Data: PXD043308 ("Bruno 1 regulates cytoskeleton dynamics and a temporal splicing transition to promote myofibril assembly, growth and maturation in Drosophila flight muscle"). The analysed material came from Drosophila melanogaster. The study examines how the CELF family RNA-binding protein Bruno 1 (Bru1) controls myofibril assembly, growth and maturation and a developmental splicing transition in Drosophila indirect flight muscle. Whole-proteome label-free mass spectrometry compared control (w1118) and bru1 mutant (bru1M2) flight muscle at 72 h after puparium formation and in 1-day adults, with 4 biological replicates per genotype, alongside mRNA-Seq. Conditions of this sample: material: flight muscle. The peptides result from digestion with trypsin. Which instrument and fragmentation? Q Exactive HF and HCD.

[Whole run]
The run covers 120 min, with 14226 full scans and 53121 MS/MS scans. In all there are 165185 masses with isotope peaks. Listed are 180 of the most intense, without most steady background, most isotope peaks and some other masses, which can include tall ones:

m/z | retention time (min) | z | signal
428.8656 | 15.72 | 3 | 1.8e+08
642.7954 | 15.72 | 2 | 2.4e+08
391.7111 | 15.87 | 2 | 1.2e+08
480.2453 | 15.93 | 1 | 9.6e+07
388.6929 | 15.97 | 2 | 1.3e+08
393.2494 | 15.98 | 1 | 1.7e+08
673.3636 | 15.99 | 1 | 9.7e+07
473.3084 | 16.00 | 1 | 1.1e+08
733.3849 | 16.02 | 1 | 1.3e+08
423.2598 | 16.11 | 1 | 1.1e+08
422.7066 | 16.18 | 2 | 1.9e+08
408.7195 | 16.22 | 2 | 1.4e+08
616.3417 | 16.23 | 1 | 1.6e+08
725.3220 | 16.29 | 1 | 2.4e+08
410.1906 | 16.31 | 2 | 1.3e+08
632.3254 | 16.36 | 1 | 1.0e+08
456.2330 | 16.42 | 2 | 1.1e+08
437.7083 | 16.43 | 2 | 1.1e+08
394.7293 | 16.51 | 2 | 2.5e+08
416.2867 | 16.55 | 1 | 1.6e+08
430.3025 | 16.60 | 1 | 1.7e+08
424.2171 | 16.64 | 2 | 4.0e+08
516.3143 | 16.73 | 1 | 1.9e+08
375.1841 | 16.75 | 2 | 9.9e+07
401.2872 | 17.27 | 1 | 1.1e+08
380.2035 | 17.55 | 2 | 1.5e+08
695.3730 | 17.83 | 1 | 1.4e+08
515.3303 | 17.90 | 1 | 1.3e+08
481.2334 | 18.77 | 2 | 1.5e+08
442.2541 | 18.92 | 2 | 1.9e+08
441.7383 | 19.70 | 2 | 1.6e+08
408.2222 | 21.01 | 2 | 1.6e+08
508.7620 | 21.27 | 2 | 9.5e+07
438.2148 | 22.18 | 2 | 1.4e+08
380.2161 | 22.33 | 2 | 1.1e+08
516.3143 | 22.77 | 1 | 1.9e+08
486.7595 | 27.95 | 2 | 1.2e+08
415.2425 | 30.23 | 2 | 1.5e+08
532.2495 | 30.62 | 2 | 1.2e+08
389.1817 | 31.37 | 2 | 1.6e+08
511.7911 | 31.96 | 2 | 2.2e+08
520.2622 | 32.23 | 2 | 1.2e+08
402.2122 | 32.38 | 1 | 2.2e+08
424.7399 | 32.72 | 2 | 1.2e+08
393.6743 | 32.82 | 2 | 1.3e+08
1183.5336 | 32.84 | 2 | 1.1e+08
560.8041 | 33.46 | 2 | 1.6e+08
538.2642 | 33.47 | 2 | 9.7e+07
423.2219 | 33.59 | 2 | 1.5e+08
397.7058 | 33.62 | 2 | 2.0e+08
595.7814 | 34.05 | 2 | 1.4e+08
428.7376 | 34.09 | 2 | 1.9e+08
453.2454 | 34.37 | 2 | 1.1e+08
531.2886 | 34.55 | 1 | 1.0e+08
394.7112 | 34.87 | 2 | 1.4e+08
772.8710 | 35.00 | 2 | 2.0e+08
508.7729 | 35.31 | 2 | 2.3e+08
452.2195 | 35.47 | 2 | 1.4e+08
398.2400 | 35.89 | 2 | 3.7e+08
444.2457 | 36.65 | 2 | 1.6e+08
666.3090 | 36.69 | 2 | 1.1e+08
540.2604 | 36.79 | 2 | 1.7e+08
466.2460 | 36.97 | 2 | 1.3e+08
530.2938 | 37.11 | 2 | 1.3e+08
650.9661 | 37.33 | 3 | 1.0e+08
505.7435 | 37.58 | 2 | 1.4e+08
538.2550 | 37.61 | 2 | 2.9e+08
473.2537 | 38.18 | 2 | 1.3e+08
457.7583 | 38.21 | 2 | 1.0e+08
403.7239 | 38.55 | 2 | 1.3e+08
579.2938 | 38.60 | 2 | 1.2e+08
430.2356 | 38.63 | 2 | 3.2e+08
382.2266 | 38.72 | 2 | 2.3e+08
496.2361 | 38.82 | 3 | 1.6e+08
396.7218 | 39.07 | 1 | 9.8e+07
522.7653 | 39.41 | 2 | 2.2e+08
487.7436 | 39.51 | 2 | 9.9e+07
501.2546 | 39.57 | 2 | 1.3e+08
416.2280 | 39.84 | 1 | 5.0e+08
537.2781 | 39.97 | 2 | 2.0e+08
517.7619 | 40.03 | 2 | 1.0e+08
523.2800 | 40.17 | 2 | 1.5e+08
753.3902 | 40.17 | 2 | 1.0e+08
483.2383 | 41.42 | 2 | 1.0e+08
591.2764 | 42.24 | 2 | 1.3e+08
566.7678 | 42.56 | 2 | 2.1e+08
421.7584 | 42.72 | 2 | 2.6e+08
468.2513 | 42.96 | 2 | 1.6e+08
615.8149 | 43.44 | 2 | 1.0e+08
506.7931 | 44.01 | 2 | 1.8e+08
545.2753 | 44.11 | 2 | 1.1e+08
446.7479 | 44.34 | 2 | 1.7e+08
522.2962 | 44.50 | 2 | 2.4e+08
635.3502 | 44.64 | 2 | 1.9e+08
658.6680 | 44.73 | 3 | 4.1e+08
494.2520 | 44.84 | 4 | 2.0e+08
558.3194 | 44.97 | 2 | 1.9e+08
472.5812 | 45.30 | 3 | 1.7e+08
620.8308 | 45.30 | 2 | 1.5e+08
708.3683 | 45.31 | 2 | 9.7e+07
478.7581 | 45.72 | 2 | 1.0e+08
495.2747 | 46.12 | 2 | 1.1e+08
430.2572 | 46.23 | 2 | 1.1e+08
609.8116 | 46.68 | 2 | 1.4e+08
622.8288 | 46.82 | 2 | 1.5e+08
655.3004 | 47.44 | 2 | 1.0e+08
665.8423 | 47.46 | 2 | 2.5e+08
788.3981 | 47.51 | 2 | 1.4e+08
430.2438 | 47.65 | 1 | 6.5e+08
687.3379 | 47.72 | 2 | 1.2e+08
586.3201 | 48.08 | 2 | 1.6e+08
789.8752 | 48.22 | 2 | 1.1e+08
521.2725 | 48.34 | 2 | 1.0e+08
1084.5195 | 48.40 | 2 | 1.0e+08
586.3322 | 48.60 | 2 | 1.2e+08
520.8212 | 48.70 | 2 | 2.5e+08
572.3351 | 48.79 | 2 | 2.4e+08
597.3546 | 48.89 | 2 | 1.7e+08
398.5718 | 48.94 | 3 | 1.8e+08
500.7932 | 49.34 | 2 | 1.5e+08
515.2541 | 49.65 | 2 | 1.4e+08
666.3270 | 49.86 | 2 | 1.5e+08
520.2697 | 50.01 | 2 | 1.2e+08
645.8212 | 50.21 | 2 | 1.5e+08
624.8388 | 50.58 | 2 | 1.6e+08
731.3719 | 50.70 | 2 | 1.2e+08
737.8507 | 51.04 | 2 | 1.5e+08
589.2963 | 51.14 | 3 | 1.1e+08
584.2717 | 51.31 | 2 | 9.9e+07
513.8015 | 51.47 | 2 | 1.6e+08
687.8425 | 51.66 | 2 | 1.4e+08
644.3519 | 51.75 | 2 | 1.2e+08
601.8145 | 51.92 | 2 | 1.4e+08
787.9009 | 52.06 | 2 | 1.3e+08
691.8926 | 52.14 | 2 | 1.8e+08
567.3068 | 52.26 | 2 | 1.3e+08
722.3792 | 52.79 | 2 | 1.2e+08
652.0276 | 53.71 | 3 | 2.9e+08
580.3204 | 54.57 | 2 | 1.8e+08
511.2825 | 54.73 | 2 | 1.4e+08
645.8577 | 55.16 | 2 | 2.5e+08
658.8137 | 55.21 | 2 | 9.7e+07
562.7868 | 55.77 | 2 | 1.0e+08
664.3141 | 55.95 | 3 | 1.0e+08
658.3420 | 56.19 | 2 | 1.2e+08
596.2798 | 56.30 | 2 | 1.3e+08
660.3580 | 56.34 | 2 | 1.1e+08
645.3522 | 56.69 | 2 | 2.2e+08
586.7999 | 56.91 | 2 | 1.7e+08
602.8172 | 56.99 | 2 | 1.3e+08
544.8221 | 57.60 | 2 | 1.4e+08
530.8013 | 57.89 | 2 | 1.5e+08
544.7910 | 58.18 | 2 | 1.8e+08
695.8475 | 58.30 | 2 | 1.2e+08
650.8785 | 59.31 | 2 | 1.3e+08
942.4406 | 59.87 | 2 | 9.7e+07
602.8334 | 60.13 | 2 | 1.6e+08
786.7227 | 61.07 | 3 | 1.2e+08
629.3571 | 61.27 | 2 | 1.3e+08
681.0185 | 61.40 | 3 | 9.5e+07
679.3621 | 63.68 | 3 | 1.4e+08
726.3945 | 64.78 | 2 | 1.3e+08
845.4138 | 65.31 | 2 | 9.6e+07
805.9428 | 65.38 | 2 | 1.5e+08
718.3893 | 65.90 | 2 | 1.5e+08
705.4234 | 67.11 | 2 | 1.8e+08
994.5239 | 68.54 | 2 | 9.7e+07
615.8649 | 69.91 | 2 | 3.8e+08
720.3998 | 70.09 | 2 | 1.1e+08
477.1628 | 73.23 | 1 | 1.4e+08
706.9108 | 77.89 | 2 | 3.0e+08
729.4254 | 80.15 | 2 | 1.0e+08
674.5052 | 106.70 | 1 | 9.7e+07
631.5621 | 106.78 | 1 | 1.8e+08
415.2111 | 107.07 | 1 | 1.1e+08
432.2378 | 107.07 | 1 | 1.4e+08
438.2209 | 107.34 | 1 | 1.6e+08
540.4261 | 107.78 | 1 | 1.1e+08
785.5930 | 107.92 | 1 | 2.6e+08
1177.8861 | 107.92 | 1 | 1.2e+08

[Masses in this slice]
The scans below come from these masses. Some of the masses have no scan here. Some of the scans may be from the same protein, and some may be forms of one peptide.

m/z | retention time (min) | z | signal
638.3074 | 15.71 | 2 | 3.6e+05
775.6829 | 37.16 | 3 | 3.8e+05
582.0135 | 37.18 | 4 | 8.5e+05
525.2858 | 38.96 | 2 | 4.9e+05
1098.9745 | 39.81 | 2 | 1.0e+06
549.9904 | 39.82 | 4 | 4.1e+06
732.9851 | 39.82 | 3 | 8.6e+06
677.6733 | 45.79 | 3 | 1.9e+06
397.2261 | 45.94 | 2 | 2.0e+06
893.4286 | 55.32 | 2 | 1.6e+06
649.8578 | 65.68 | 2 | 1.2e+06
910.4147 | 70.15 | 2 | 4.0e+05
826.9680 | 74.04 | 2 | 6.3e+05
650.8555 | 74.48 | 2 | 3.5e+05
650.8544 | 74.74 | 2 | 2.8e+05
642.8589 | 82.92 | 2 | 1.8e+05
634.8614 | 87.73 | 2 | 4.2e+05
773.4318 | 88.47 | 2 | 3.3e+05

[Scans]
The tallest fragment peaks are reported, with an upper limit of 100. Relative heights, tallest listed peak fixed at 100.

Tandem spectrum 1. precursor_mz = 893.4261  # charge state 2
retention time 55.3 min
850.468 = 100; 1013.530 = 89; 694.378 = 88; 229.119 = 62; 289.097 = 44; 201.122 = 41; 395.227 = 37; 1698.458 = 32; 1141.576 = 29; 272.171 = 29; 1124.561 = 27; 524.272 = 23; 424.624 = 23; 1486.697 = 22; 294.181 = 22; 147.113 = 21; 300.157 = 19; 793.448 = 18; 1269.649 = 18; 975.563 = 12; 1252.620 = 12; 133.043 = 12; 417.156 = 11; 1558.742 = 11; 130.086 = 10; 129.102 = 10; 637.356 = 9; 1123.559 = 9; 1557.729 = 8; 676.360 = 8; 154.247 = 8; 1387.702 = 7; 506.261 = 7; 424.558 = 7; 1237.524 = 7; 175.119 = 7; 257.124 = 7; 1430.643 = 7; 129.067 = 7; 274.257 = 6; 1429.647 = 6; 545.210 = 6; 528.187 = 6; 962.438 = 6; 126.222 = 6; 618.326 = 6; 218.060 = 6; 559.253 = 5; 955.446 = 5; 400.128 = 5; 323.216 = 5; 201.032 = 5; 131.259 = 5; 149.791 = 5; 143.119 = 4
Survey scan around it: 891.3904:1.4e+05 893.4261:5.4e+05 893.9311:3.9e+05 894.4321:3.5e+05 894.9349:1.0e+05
Peptide call: VEAGC(+57.02)QQYGVGLETFK
Estimated confidence: confident
Protein: Large ribosomal subunit protein bL20m (mRpL20, Q9VU36)
Ions assigned: 147.113 (y1); 294.181 (y2); 395.227 (y3); 524.272 (y4); 637.356 (y5); 694.378 (y6); 793.448 (y7); 850.468 (y8); 1013.530 (y9); 1141.576 (y10); 1269.649 (y11); 1486.697 (y13); 1557.729 (y14); 229.119 (b2); 300.157 (b3); 129.102 (y1-18); 130.086 (y1-17); 506.261 (y4-18); 676.360 (y6-18); 1124.561 (y10-17); 1252.620 (y11-17); 201.122 (a2); 129.067 (internal-AG); 218.060 (internal-GC(+57.02)); 257.124 (internal-QQ); 289.097 (internal-C(+57.02)Q); 417.156 (internal-C(+57.02)QQ); 133.043 (immonium C(cam)); 1558.742 (y14 M+1)

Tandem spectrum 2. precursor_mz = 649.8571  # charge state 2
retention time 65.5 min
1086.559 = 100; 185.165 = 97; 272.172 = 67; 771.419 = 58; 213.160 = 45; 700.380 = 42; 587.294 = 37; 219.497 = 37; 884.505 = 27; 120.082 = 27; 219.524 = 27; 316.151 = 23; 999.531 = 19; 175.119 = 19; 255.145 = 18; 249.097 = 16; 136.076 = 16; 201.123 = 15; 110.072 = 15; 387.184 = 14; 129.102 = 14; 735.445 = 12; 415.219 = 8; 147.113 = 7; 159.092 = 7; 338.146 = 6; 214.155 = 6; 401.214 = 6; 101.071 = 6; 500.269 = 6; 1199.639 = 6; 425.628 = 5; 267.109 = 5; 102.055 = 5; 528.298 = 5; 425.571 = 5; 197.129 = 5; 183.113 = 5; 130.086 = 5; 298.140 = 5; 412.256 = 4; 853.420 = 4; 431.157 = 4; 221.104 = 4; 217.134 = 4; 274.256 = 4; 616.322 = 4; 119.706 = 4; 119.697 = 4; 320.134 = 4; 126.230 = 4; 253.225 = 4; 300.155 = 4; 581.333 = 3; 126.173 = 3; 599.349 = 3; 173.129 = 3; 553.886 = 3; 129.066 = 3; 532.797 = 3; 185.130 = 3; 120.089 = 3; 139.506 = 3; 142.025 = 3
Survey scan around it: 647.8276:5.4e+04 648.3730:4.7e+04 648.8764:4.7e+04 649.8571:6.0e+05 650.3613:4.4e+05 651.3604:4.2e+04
Peptide call: VLSDLAIWEPR
Estimated confidence: confident
Protein: Large ribosomal subunit protein bL20m (mRpL20, Q9VU36)
Ions assigned: 175.119 (y1); 272.172 (y2); 401.214 (y3); 587.294 (y4); 700.380 (y5); 771.419 (y6); 884.505 (y7); 999.531 (y8); 500.269 (y8^2+); 1086.559 (y9); 1199.639 (y10); 213.160 (b2); 415.219 (b4); 528.298 (b5); 599.349 (b6); 255.145 (y2-17); 581.333 (b6-18); 185.165 (a2); 173.129 (internal-LS-28); 183.113 (internal-LS-18); 185.130 (internal-LA); 201.123 (internal-LS); 298.140 (internal-LSD-18); 300.155 (internal-DLA); 316.151 (internal-LSD); 102.055 (immonium E); 159.092 (immonium W)

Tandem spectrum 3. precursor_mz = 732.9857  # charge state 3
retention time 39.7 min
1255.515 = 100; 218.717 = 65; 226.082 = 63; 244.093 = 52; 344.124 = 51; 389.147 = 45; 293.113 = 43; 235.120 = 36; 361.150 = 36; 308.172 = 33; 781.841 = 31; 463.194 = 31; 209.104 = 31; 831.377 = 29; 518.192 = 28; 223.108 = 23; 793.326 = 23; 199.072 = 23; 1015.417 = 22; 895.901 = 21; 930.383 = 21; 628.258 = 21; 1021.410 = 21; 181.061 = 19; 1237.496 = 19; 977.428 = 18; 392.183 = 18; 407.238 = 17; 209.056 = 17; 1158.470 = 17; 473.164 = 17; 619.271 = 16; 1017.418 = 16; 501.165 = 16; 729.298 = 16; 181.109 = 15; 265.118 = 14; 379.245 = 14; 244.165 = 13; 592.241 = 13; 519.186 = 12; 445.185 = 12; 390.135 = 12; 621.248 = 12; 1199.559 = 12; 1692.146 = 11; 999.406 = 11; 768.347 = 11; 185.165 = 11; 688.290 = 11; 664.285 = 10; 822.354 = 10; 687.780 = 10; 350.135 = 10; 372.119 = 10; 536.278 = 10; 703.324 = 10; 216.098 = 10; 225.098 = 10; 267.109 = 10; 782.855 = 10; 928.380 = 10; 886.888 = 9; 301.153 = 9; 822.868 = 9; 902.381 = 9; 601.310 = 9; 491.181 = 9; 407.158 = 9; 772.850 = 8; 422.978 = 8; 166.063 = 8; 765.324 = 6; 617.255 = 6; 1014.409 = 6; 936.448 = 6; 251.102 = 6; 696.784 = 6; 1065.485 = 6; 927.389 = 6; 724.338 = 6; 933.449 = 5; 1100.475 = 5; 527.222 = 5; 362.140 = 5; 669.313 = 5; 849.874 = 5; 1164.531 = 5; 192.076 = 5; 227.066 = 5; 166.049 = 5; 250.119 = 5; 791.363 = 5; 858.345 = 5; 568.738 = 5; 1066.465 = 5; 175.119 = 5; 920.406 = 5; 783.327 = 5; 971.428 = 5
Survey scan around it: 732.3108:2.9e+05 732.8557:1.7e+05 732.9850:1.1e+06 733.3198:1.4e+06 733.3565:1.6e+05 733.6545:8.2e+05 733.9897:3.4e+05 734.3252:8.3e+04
Peptide call: ENYEVVAHPHYEHEHSYG
Estimated confidence: confident
Protein: RE71995p (Osi9, Q8SZP1)
Ions assigned: 463.194 (y4); 592.241 (y5); 729.298 (y6); 858.345 (y7); 1021.410 (y8); 1158.470 (y9); 1255.515 (y10); 628.258 (y10^2+); 696.784 (y11^2+); 781.841 (y13^2+); 831.377 (y14^2+); 895.901 (y15^2+); 977.428 (y16^2+); 244.093 (b2); 407.158 (b3); 445.185 (y4-18); 1237.496 (y10-18); 687.780 (y11-18^2+); 772.850 (y13-18^2+); 886.888 (y15-18^2+); 226.082 (b2-18); 227.066 (b2-17); 389.147 (b3-18); 390.135 (b3-17); 518.192 (b4-18); 617.255 (b5-18); 927.389 (b15-18^2+); 971.428 (b16-17^2+); 216.098 (a2); 308.172 (internal-VAH); 392.183 (internal-YEV); 407.238 (internal-VVAH); 527.222 (internal-PHYE); 664.285 (internal-PHYEH); 793.326 (internal-PHYEHE)

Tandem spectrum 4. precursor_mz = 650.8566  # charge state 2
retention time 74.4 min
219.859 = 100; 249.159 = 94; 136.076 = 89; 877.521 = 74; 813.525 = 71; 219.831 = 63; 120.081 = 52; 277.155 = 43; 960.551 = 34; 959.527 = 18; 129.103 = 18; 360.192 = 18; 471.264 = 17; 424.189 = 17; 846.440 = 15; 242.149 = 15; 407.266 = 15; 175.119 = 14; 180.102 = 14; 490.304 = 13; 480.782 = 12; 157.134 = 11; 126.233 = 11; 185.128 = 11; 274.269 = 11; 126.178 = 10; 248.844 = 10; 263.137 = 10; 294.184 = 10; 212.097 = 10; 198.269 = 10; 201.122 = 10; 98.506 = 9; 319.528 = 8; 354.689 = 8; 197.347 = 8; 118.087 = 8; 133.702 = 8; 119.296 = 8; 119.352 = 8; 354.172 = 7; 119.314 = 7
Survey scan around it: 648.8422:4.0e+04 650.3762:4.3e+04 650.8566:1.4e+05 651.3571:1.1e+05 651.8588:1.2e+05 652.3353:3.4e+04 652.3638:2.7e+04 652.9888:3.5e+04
Peptide call: YLM(+15.99)PLLM(+15.99)LFK
Estimated confidence: fairly confident
Protein: RE71995p (Osi9, Q8SZP1)
Ions assigned: 294.184 (y2); 407.266 (y3); 877.521 (y7); 277.155 (b2); 424.189 (b3); 129.103 (y1-18); 490.304 (y4-64); 813.525 (y7-64); 360.192 (b3-64); 249.159 (a2); 471.264 (internal-LM(+15.99)PL); 120.081 (immonium F); 136.076 (immonium Y)

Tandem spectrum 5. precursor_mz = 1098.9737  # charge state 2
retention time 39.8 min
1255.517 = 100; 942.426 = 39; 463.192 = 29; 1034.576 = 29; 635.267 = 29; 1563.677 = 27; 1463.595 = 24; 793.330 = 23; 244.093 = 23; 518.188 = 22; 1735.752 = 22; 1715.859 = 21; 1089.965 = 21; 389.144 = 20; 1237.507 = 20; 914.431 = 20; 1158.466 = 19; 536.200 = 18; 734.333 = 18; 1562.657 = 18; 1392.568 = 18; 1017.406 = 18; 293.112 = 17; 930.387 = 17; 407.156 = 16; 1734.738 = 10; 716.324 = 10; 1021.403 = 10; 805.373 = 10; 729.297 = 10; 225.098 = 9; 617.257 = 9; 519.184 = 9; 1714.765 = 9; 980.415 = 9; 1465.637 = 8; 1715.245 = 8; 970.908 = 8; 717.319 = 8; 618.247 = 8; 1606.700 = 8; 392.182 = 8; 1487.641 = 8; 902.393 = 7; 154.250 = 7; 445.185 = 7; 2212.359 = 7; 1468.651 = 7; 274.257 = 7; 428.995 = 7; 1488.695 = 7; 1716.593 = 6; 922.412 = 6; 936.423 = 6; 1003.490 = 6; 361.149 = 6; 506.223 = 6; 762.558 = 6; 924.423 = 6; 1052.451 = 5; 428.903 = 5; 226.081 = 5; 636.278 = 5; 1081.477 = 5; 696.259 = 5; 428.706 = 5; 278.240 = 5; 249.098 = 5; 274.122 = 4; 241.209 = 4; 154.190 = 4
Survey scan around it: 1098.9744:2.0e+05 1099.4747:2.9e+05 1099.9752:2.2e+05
The same neutral mass as scan 3, at another charge and at about the same time. The peaks in common include that scan's b2, b3, y4, y6, y8, y9 and y10.
Peptide call: ENYEVVAHPHYEHEHSYG
Estimated confidence: confident
Protein: RE71995p (Osi9, Q8SZP1)
Ions assigned: 463.192 (y4); 729.297 (y6); 1021.403 (y8); 1158.466 (y9); 1255.517 (y10); 1392.568 (y11); 1463.595 (y12); 1562.657 (y13); 244.093 (b2); 407.156 (b3); 536.200 (b4); 635.267 (b5); 734.333 (b6); 805.373 (b7); 942.426 (b8); 1468.651 (b12); 1734.738 (b14); 936.423 (b15^2+); 445.185 (y4-18); 1237.507 (y10-18); 226.081 (b2-18); 389.144 (b3-18); 518.188 (b4-18); 617.257 (b5-18); 618.247 (b5-17); 716.324 (b6-18); 717.319 (b6-17); 924.423 (b8-18); 970.908 (b16-18^2+); 1052.451 (b17-18^2+); 914.431 (a8); 1089.965 (precursor-18^2+); 225.098 (internal-HS); 293.112 (internal-YE); 392.182 (internal-YEV); 506.223 (internal-NYEV); 793.330 (internal-PHYEHE)

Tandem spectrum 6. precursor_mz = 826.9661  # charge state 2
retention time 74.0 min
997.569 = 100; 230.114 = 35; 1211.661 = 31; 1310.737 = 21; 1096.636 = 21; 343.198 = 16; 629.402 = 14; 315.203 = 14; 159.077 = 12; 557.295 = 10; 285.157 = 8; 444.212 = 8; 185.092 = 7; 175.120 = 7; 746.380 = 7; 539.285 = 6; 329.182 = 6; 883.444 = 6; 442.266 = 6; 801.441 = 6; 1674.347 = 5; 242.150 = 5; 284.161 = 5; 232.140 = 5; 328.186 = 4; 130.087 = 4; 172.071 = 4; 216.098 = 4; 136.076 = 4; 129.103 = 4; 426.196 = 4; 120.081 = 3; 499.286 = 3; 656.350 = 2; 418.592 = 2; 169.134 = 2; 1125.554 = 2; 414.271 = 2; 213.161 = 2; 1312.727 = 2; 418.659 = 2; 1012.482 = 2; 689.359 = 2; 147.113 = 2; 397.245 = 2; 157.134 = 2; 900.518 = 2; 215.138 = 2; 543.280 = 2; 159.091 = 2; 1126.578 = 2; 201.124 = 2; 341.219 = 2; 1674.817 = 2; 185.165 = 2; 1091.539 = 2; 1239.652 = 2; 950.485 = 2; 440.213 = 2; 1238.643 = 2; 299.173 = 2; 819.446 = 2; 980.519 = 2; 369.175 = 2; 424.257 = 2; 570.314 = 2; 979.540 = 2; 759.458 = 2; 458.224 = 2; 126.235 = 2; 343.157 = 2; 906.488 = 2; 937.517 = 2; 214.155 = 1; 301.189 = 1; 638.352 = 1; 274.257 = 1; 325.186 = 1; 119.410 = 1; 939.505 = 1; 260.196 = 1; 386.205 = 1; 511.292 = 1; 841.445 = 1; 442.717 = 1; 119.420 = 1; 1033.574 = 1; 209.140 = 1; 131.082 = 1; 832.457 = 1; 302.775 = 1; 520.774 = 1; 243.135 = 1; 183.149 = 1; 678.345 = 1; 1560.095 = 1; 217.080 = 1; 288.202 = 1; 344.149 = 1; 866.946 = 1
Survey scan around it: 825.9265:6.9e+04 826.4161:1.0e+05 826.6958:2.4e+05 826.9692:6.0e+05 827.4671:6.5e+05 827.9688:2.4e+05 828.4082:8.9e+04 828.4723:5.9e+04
Peptide call: no confident match

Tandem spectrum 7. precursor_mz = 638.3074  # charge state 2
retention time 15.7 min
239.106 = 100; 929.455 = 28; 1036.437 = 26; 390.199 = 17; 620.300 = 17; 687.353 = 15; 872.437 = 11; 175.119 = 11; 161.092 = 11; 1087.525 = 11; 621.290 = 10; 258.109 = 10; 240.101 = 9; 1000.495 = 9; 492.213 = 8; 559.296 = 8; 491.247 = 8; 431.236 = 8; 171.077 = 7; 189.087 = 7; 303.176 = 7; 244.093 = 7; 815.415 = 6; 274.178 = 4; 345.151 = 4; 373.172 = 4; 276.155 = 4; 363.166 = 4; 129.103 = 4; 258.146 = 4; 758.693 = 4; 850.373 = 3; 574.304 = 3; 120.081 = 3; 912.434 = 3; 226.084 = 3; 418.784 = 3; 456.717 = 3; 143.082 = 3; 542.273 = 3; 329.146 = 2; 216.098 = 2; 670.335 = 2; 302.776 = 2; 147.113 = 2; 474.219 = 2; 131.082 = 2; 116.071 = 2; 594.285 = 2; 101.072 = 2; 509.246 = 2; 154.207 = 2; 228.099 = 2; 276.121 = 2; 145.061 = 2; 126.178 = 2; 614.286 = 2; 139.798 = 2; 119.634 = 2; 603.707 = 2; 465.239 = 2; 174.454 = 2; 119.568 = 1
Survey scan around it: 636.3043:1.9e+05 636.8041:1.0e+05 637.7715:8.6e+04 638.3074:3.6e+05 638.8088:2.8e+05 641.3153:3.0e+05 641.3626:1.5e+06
Peptide call: TSSAGGQQQQQR
Estimated confidence: confident
Protein: Endoplasmic reticulum junction formation protein lunapark (Lnpk, Q7K2N0)
Ions assigned: 175.119 (y1); 303.176 (y2); 431.236 (y3); 559.296 (y4); 687.353 (y5); 815.415 (y6); 872.437 (y7); 929.455 (y8); 465.239 (y8^2+); 1000.495 (y9); 1087.525 (y10); 189.087 (b2); 276.121 (b3); 542.273 (y4-17); 670.335 (y5-17); 912.434 (y8-17); 456.717 (y8-17^2+); 171.077 (b2-18); 258.109 (b3-18); 329.146 (b4-18); 161.092 (a2); 216.098 (internal-SAG); 101.072 (immonium Q)

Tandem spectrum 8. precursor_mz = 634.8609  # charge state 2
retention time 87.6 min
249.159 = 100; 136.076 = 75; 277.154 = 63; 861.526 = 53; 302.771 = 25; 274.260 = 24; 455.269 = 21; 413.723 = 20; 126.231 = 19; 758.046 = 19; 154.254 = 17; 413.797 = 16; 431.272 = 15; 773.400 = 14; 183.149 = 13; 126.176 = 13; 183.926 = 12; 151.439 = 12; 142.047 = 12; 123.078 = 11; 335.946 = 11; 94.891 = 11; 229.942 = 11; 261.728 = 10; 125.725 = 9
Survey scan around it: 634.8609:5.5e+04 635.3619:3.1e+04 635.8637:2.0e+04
Peptide call: YLMPLLMLFK
Estimated confidence: tentative
Protein: RE71995p (Osi9, Q8SZP1), if the peptide is right
Ions assigned: 861.526 (y7); 431.272 (y7^2+); 277.154 (b2); 249.159 (a2); 455.269 (internal-LMPL); 136.076 (immonium Y)

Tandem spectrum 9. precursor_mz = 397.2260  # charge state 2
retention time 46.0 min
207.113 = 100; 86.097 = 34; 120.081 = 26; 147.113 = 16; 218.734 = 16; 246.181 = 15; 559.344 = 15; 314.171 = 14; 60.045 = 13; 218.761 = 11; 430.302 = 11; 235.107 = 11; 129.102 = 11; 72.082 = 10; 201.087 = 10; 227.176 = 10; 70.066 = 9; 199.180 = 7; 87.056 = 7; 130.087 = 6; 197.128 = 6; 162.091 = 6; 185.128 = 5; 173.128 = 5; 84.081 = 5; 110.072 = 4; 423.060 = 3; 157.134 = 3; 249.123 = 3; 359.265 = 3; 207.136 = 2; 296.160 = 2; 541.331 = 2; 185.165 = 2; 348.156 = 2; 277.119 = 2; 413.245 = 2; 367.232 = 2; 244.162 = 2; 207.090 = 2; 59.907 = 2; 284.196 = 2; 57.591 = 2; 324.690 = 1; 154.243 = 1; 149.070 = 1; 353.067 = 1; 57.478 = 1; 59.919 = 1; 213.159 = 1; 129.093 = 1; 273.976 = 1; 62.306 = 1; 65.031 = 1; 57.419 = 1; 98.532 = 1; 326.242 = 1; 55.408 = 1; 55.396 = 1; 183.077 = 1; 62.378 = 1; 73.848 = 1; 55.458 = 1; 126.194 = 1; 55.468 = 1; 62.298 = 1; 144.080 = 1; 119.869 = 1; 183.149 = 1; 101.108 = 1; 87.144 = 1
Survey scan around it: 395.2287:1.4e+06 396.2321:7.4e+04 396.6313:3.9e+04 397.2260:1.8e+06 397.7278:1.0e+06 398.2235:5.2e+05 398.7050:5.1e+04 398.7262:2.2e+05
Peptide call: SFEALVK
Estimated confidence: fairly confident
Protein: Large ribosomal subunit protein bL20m (mRpL20, Q9VU36)
Ions assigned: 147.113 (y1); 246.181 (y2); 359.265 (y3); 430.302 (y4); 559.344 (y5); 235.107 (b2); 129.102 (y1-18); 130.087 (y1-17); 541.331 (y5-18); 60.045 (a1); 207.113 (a2); 157.134 (internal-AL-28); 183.077 (internal-EA-18); 185.128 (internal-AL); 185.165 (internal-LV-28); 201.087 (internal-EA); 213.159 (internal-LV); 249.123 (internal-FE-28); 277.119 (internal-FE); 284.196 (internal-ALV); 296.160 (internal-EAL-18); 314.171 (internal-EAL); 348.156 (internal-FEA); 72.082 (immonium V); 84.081 (immonium K-17); 86.097 (immonium L/I); 101.108 (immonium K); 120.081 (immonium F)

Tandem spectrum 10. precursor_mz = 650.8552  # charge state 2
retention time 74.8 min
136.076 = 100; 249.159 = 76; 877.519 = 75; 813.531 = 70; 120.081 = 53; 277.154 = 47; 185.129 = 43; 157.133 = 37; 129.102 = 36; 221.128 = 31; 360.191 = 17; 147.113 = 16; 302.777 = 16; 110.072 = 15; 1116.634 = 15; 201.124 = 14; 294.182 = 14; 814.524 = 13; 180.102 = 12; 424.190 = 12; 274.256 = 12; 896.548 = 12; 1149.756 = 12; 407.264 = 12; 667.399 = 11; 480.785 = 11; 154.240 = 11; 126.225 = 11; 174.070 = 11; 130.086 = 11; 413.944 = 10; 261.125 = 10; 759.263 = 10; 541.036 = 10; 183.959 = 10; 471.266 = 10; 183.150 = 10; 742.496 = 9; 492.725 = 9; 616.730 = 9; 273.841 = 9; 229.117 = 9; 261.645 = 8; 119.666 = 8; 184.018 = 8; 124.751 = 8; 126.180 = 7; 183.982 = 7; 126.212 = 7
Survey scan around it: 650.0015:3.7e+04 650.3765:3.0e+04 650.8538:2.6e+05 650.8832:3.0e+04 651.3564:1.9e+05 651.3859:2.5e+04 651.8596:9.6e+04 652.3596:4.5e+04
Same precursor as scan 4 and at about the same time. The peaks in common include that scan's b2, b3, y2, y3 and y7.
Peptide call: YLM(+15.99)PLLM(+15.99)LFK
Estimated confidence: confident
Protein: RE71995p (Osi9, Q8SZP1)
Ions assigned: 147.113 (y1); 294.182 (y2); 407.264 (y3); 877.519 (y7); 277.154 (b2); 424.190 (b3); 129.102 (y1-18); 130.086 (y1-17); 360.191 (b3-64); 249.159 (a2); 261.125 (internal-LM(+15.99)); 471.266 (internal-LM(+15.99)PL); 120.081 (immonium F); 136.076 (immonium Y)

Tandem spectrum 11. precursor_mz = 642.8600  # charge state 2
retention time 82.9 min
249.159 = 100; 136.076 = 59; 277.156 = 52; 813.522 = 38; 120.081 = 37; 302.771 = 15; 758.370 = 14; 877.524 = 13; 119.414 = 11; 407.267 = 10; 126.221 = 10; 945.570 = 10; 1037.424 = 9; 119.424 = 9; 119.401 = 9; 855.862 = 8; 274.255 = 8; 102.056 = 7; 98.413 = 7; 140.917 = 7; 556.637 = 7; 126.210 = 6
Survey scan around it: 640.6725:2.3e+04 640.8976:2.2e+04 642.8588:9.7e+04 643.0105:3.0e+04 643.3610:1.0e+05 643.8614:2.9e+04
Against scan 10, the neutral mass is about 15.99 Da lighter. Shared peaks include that scan's b2, y3 and y7.
Peptide call: YLMPLLM(+15.99)LFK
Estimated confidence: fairly confident
Protein: RE71995p (Osi9, Q8SZP1)
Ions assigned: 407.267 (y3); 877.524 (y7); 277.156 (b2); 813.522 (y7-64); 249.159 (a2); 120.081 (immonium F); 136.076 (immonium Y)

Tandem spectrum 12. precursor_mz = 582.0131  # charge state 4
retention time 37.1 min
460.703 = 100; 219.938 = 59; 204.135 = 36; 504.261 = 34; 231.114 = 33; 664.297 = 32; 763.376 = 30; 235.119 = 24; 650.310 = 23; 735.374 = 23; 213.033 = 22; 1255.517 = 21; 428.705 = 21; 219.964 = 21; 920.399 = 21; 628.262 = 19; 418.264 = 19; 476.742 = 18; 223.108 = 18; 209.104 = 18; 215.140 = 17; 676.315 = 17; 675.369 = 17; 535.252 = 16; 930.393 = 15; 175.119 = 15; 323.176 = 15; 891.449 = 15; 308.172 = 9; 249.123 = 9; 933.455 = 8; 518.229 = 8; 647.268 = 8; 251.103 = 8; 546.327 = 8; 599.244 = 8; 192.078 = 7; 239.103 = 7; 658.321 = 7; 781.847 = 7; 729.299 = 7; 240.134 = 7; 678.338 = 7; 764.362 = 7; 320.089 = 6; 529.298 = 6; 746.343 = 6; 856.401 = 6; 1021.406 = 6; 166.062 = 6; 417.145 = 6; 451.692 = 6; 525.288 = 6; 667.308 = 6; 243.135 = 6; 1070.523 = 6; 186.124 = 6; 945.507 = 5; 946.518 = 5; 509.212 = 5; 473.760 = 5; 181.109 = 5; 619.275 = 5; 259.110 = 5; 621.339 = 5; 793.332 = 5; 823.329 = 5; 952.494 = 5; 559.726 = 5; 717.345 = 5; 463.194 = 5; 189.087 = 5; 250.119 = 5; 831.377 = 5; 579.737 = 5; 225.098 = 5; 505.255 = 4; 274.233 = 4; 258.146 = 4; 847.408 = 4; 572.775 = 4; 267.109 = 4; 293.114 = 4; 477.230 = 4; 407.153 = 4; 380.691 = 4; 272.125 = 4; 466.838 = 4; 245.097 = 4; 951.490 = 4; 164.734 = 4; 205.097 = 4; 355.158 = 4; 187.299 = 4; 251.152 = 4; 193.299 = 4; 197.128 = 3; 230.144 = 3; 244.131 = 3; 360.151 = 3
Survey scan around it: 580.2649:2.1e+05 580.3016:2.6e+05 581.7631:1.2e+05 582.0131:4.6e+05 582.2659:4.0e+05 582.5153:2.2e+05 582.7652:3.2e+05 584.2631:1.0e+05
Compared with scan 3, the neutral mass is about 128.09 Da heavier. The peaks in common include scan 3's y4, y6, y8, y10, y10^2+, y13^2+ and y14^2+. Moved by the same mass: scan 3's b3 to 535.252 (b4 here).
Peptide call: KENYEVVAHPHYEHEHSYG
Estimated confidence: confident
Protein: RE71995p (Osi9, Q8SZP1)
Ions assigned: 239.103 (y2); 463.194 (y4); 729.299 (y6); 1021.406 (y8); 579.737 (y9^2+); 1255.517 (y10); 628.262 (y10^2+); 781.847 (y13^2+); 831.377 (y14^2+); 258.146 (b2); 535.252 (b4); 664.297 (b5); 1070.523 (b9); 667.308 (b16^3+); 240.134 (b2-18); 355.158 (b3-17); 518.229 (b4-17); 647.268 (b5-17); 746.343 (b6-17)

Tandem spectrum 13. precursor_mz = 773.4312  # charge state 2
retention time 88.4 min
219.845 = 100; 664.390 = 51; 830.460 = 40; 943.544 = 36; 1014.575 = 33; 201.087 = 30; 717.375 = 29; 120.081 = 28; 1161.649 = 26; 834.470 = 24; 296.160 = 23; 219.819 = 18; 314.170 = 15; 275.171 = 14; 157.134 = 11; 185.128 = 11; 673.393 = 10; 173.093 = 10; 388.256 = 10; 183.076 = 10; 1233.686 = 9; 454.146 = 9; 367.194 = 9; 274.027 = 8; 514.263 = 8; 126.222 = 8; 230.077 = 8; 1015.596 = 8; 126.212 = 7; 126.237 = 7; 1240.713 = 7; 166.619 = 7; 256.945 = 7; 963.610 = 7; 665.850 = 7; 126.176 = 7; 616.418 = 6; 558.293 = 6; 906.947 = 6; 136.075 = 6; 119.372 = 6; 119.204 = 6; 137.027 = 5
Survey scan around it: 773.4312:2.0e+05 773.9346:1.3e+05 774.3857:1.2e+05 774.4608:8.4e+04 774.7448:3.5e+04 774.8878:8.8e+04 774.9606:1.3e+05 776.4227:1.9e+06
Peptide call: unknown

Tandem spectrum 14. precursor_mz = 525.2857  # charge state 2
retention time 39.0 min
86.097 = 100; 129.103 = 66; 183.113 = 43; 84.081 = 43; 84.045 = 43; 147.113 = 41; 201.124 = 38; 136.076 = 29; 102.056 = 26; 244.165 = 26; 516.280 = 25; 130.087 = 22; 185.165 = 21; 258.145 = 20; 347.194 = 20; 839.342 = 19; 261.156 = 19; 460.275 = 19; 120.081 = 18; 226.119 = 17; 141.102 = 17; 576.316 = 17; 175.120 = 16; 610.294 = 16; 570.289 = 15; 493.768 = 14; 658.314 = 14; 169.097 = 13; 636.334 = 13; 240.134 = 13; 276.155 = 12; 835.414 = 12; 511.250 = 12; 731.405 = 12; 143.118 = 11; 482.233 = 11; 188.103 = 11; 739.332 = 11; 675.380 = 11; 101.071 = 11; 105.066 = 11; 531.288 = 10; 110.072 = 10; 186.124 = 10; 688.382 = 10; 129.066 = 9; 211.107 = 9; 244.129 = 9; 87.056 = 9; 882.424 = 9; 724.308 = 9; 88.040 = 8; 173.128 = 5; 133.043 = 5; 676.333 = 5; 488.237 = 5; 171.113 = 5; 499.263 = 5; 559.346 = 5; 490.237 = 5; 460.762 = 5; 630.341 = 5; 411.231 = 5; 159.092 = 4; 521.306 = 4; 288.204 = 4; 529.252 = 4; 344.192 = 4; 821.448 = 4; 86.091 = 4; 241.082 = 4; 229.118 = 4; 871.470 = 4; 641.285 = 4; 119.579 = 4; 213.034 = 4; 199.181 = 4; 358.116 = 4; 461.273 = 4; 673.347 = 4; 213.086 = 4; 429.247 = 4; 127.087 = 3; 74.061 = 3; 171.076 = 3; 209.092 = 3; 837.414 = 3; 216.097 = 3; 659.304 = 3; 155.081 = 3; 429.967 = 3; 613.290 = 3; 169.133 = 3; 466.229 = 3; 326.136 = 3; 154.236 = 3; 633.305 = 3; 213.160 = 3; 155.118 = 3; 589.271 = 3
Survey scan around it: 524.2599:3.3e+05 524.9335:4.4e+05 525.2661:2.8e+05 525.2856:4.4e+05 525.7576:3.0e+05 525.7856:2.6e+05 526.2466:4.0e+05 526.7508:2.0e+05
Peptide call: EVK(+57.02)DFLNK
Estimated confidence: leaning
Protein: Large ribosomal subunit protein eL38 (RpL38, Q9W5N2), if the peptide is right
Ions assigned: 147.113 (y1); 261.156 (y2); 521.306 (y4); 636.334 (y5); 821.448 (y6); 411.231 (y6^2+); 460.762 (y7^2+); 229.118 (b2); 529.252 (b4); 676.333 (b5); 129.103 (y1-18); 130.087 (y1-17); 244.129 (y2-17); 211.107 (b2-18); 511.250 (b4-18); 658.314 (b5-18); 659.304 (b5-17); 102.056 (a1); 201.124 (a2); 516.280 (precursor-18^2+); 84.045 (immonium E-18); 84.081 (immonium K-17); 86.097 (immonium L/I); 87.056 (immonium N); 88.040 (immonium D); 120.081 (immonium F)

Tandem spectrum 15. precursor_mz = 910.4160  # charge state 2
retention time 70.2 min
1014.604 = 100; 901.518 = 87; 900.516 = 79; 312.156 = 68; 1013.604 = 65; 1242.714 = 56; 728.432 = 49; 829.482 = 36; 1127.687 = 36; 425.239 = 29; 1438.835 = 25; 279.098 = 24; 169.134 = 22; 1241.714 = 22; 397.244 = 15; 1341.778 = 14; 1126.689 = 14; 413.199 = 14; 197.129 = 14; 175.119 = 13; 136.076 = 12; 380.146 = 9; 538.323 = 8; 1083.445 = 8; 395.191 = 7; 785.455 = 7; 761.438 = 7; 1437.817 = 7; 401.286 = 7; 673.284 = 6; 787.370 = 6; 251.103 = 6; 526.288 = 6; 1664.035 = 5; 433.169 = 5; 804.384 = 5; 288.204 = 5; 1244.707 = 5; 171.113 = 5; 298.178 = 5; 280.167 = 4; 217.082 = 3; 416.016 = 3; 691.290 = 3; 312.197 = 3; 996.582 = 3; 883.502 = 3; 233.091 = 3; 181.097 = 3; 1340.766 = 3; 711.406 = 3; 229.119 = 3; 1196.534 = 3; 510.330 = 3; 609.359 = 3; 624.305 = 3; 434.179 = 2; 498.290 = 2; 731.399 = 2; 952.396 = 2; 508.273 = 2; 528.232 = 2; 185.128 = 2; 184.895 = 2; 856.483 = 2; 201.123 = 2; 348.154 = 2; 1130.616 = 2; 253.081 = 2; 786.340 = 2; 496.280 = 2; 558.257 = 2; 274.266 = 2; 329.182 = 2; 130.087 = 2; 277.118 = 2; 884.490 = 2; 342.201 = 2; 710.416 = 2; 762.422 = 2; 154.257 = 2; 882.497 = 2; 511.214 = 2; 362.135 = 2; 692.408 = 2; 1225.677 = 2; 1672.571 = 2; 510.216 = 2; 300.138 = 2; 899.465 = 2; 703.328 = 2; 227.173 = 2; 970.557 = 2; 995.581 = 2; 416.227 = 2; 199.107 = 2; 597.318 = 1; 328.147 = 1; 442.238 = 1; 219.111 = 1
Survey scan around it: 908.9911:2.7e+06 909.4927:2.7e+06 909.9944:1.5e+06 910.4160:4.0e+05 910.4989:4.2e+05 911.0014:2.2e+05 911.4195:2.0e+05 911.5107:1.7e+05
Peptide call: not identified
Several fragments fit a peptide of similar m/z: YDTPVDIIATPTEIIR [z=2] - 175.119 (y1); 279.098 (b2); 288.204 (y2); 380.146 (b3); 401.286 (y3); 691.290 (b6); 728.432 (y6); 829.482 (y7); 900.516 (y8); 1013.604 (y9); 1126.689 (y10); 1241.714 (y11)

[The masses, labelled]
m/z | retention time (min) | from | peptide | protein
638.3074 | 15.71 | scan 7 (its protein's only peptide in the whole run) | TSSAGGQQQQQR | Lnpk (rests on one peptide)
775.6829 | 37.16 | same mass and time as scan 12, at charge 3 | KENYEVVAHPHYEHEHSYG | Osi9
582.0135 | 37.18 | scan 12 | KENYEVVAHPHYEHEHSYG | Osi9
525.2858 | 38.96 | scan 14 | EVK(+57.02)DFLNK (uncertain) | RpL38, if the peptide is right
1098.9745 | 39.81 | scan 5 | ENYEVVAHPHYEHEHSYG | Osi9
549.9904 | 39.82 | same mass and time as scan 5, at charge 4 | ENYEVVAHPHYEHEHSYG | Osi9
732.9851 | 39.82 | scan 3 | ENYEVVAHPHYEHEHSYG | Osi9
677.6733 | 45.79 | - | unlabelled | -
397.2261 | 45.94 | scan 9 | SFEALVK | mRpL20
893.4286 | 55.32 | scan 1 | VEAGC(+57.02)QQYGVGLETFK | mRpL20
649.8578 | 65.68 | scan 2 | VLSDLAIWEPR | mRpL20
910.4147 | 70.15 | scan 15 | unlabelled | -
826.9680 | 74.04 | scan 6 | unlabelled | -
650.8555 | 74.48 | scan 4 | YLM(+15.99)PLLM(+15.99)LFK | Osi9
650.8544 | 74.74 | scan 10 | YLM(+15.99)PLLM(+15.99)LFK | Osi9
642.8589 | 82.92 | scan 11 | YLMPLLM(+15.99)LFK | Osi9
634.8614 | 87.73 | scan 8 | YLMPLLMLFK (uncertain) | Osi9, if the peptide is right
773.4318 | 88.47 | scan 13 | unlabelled | -

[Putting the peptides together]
- Scans 1, 2 and 9: 3 peptides of Large ribosomal subunit protein bL20m (mRpL20, Q9VU36). These scans cover residues 72-87 and 101-118 of its 150 residues.
- Scans 3, 4, 5, 10, 11 and 12: 3 peptides of RE71995p (Osi9, Q8SZP1). These scans cover residues 141-150 and 195-213 of its 233 residues. Scan 8 may belong here too.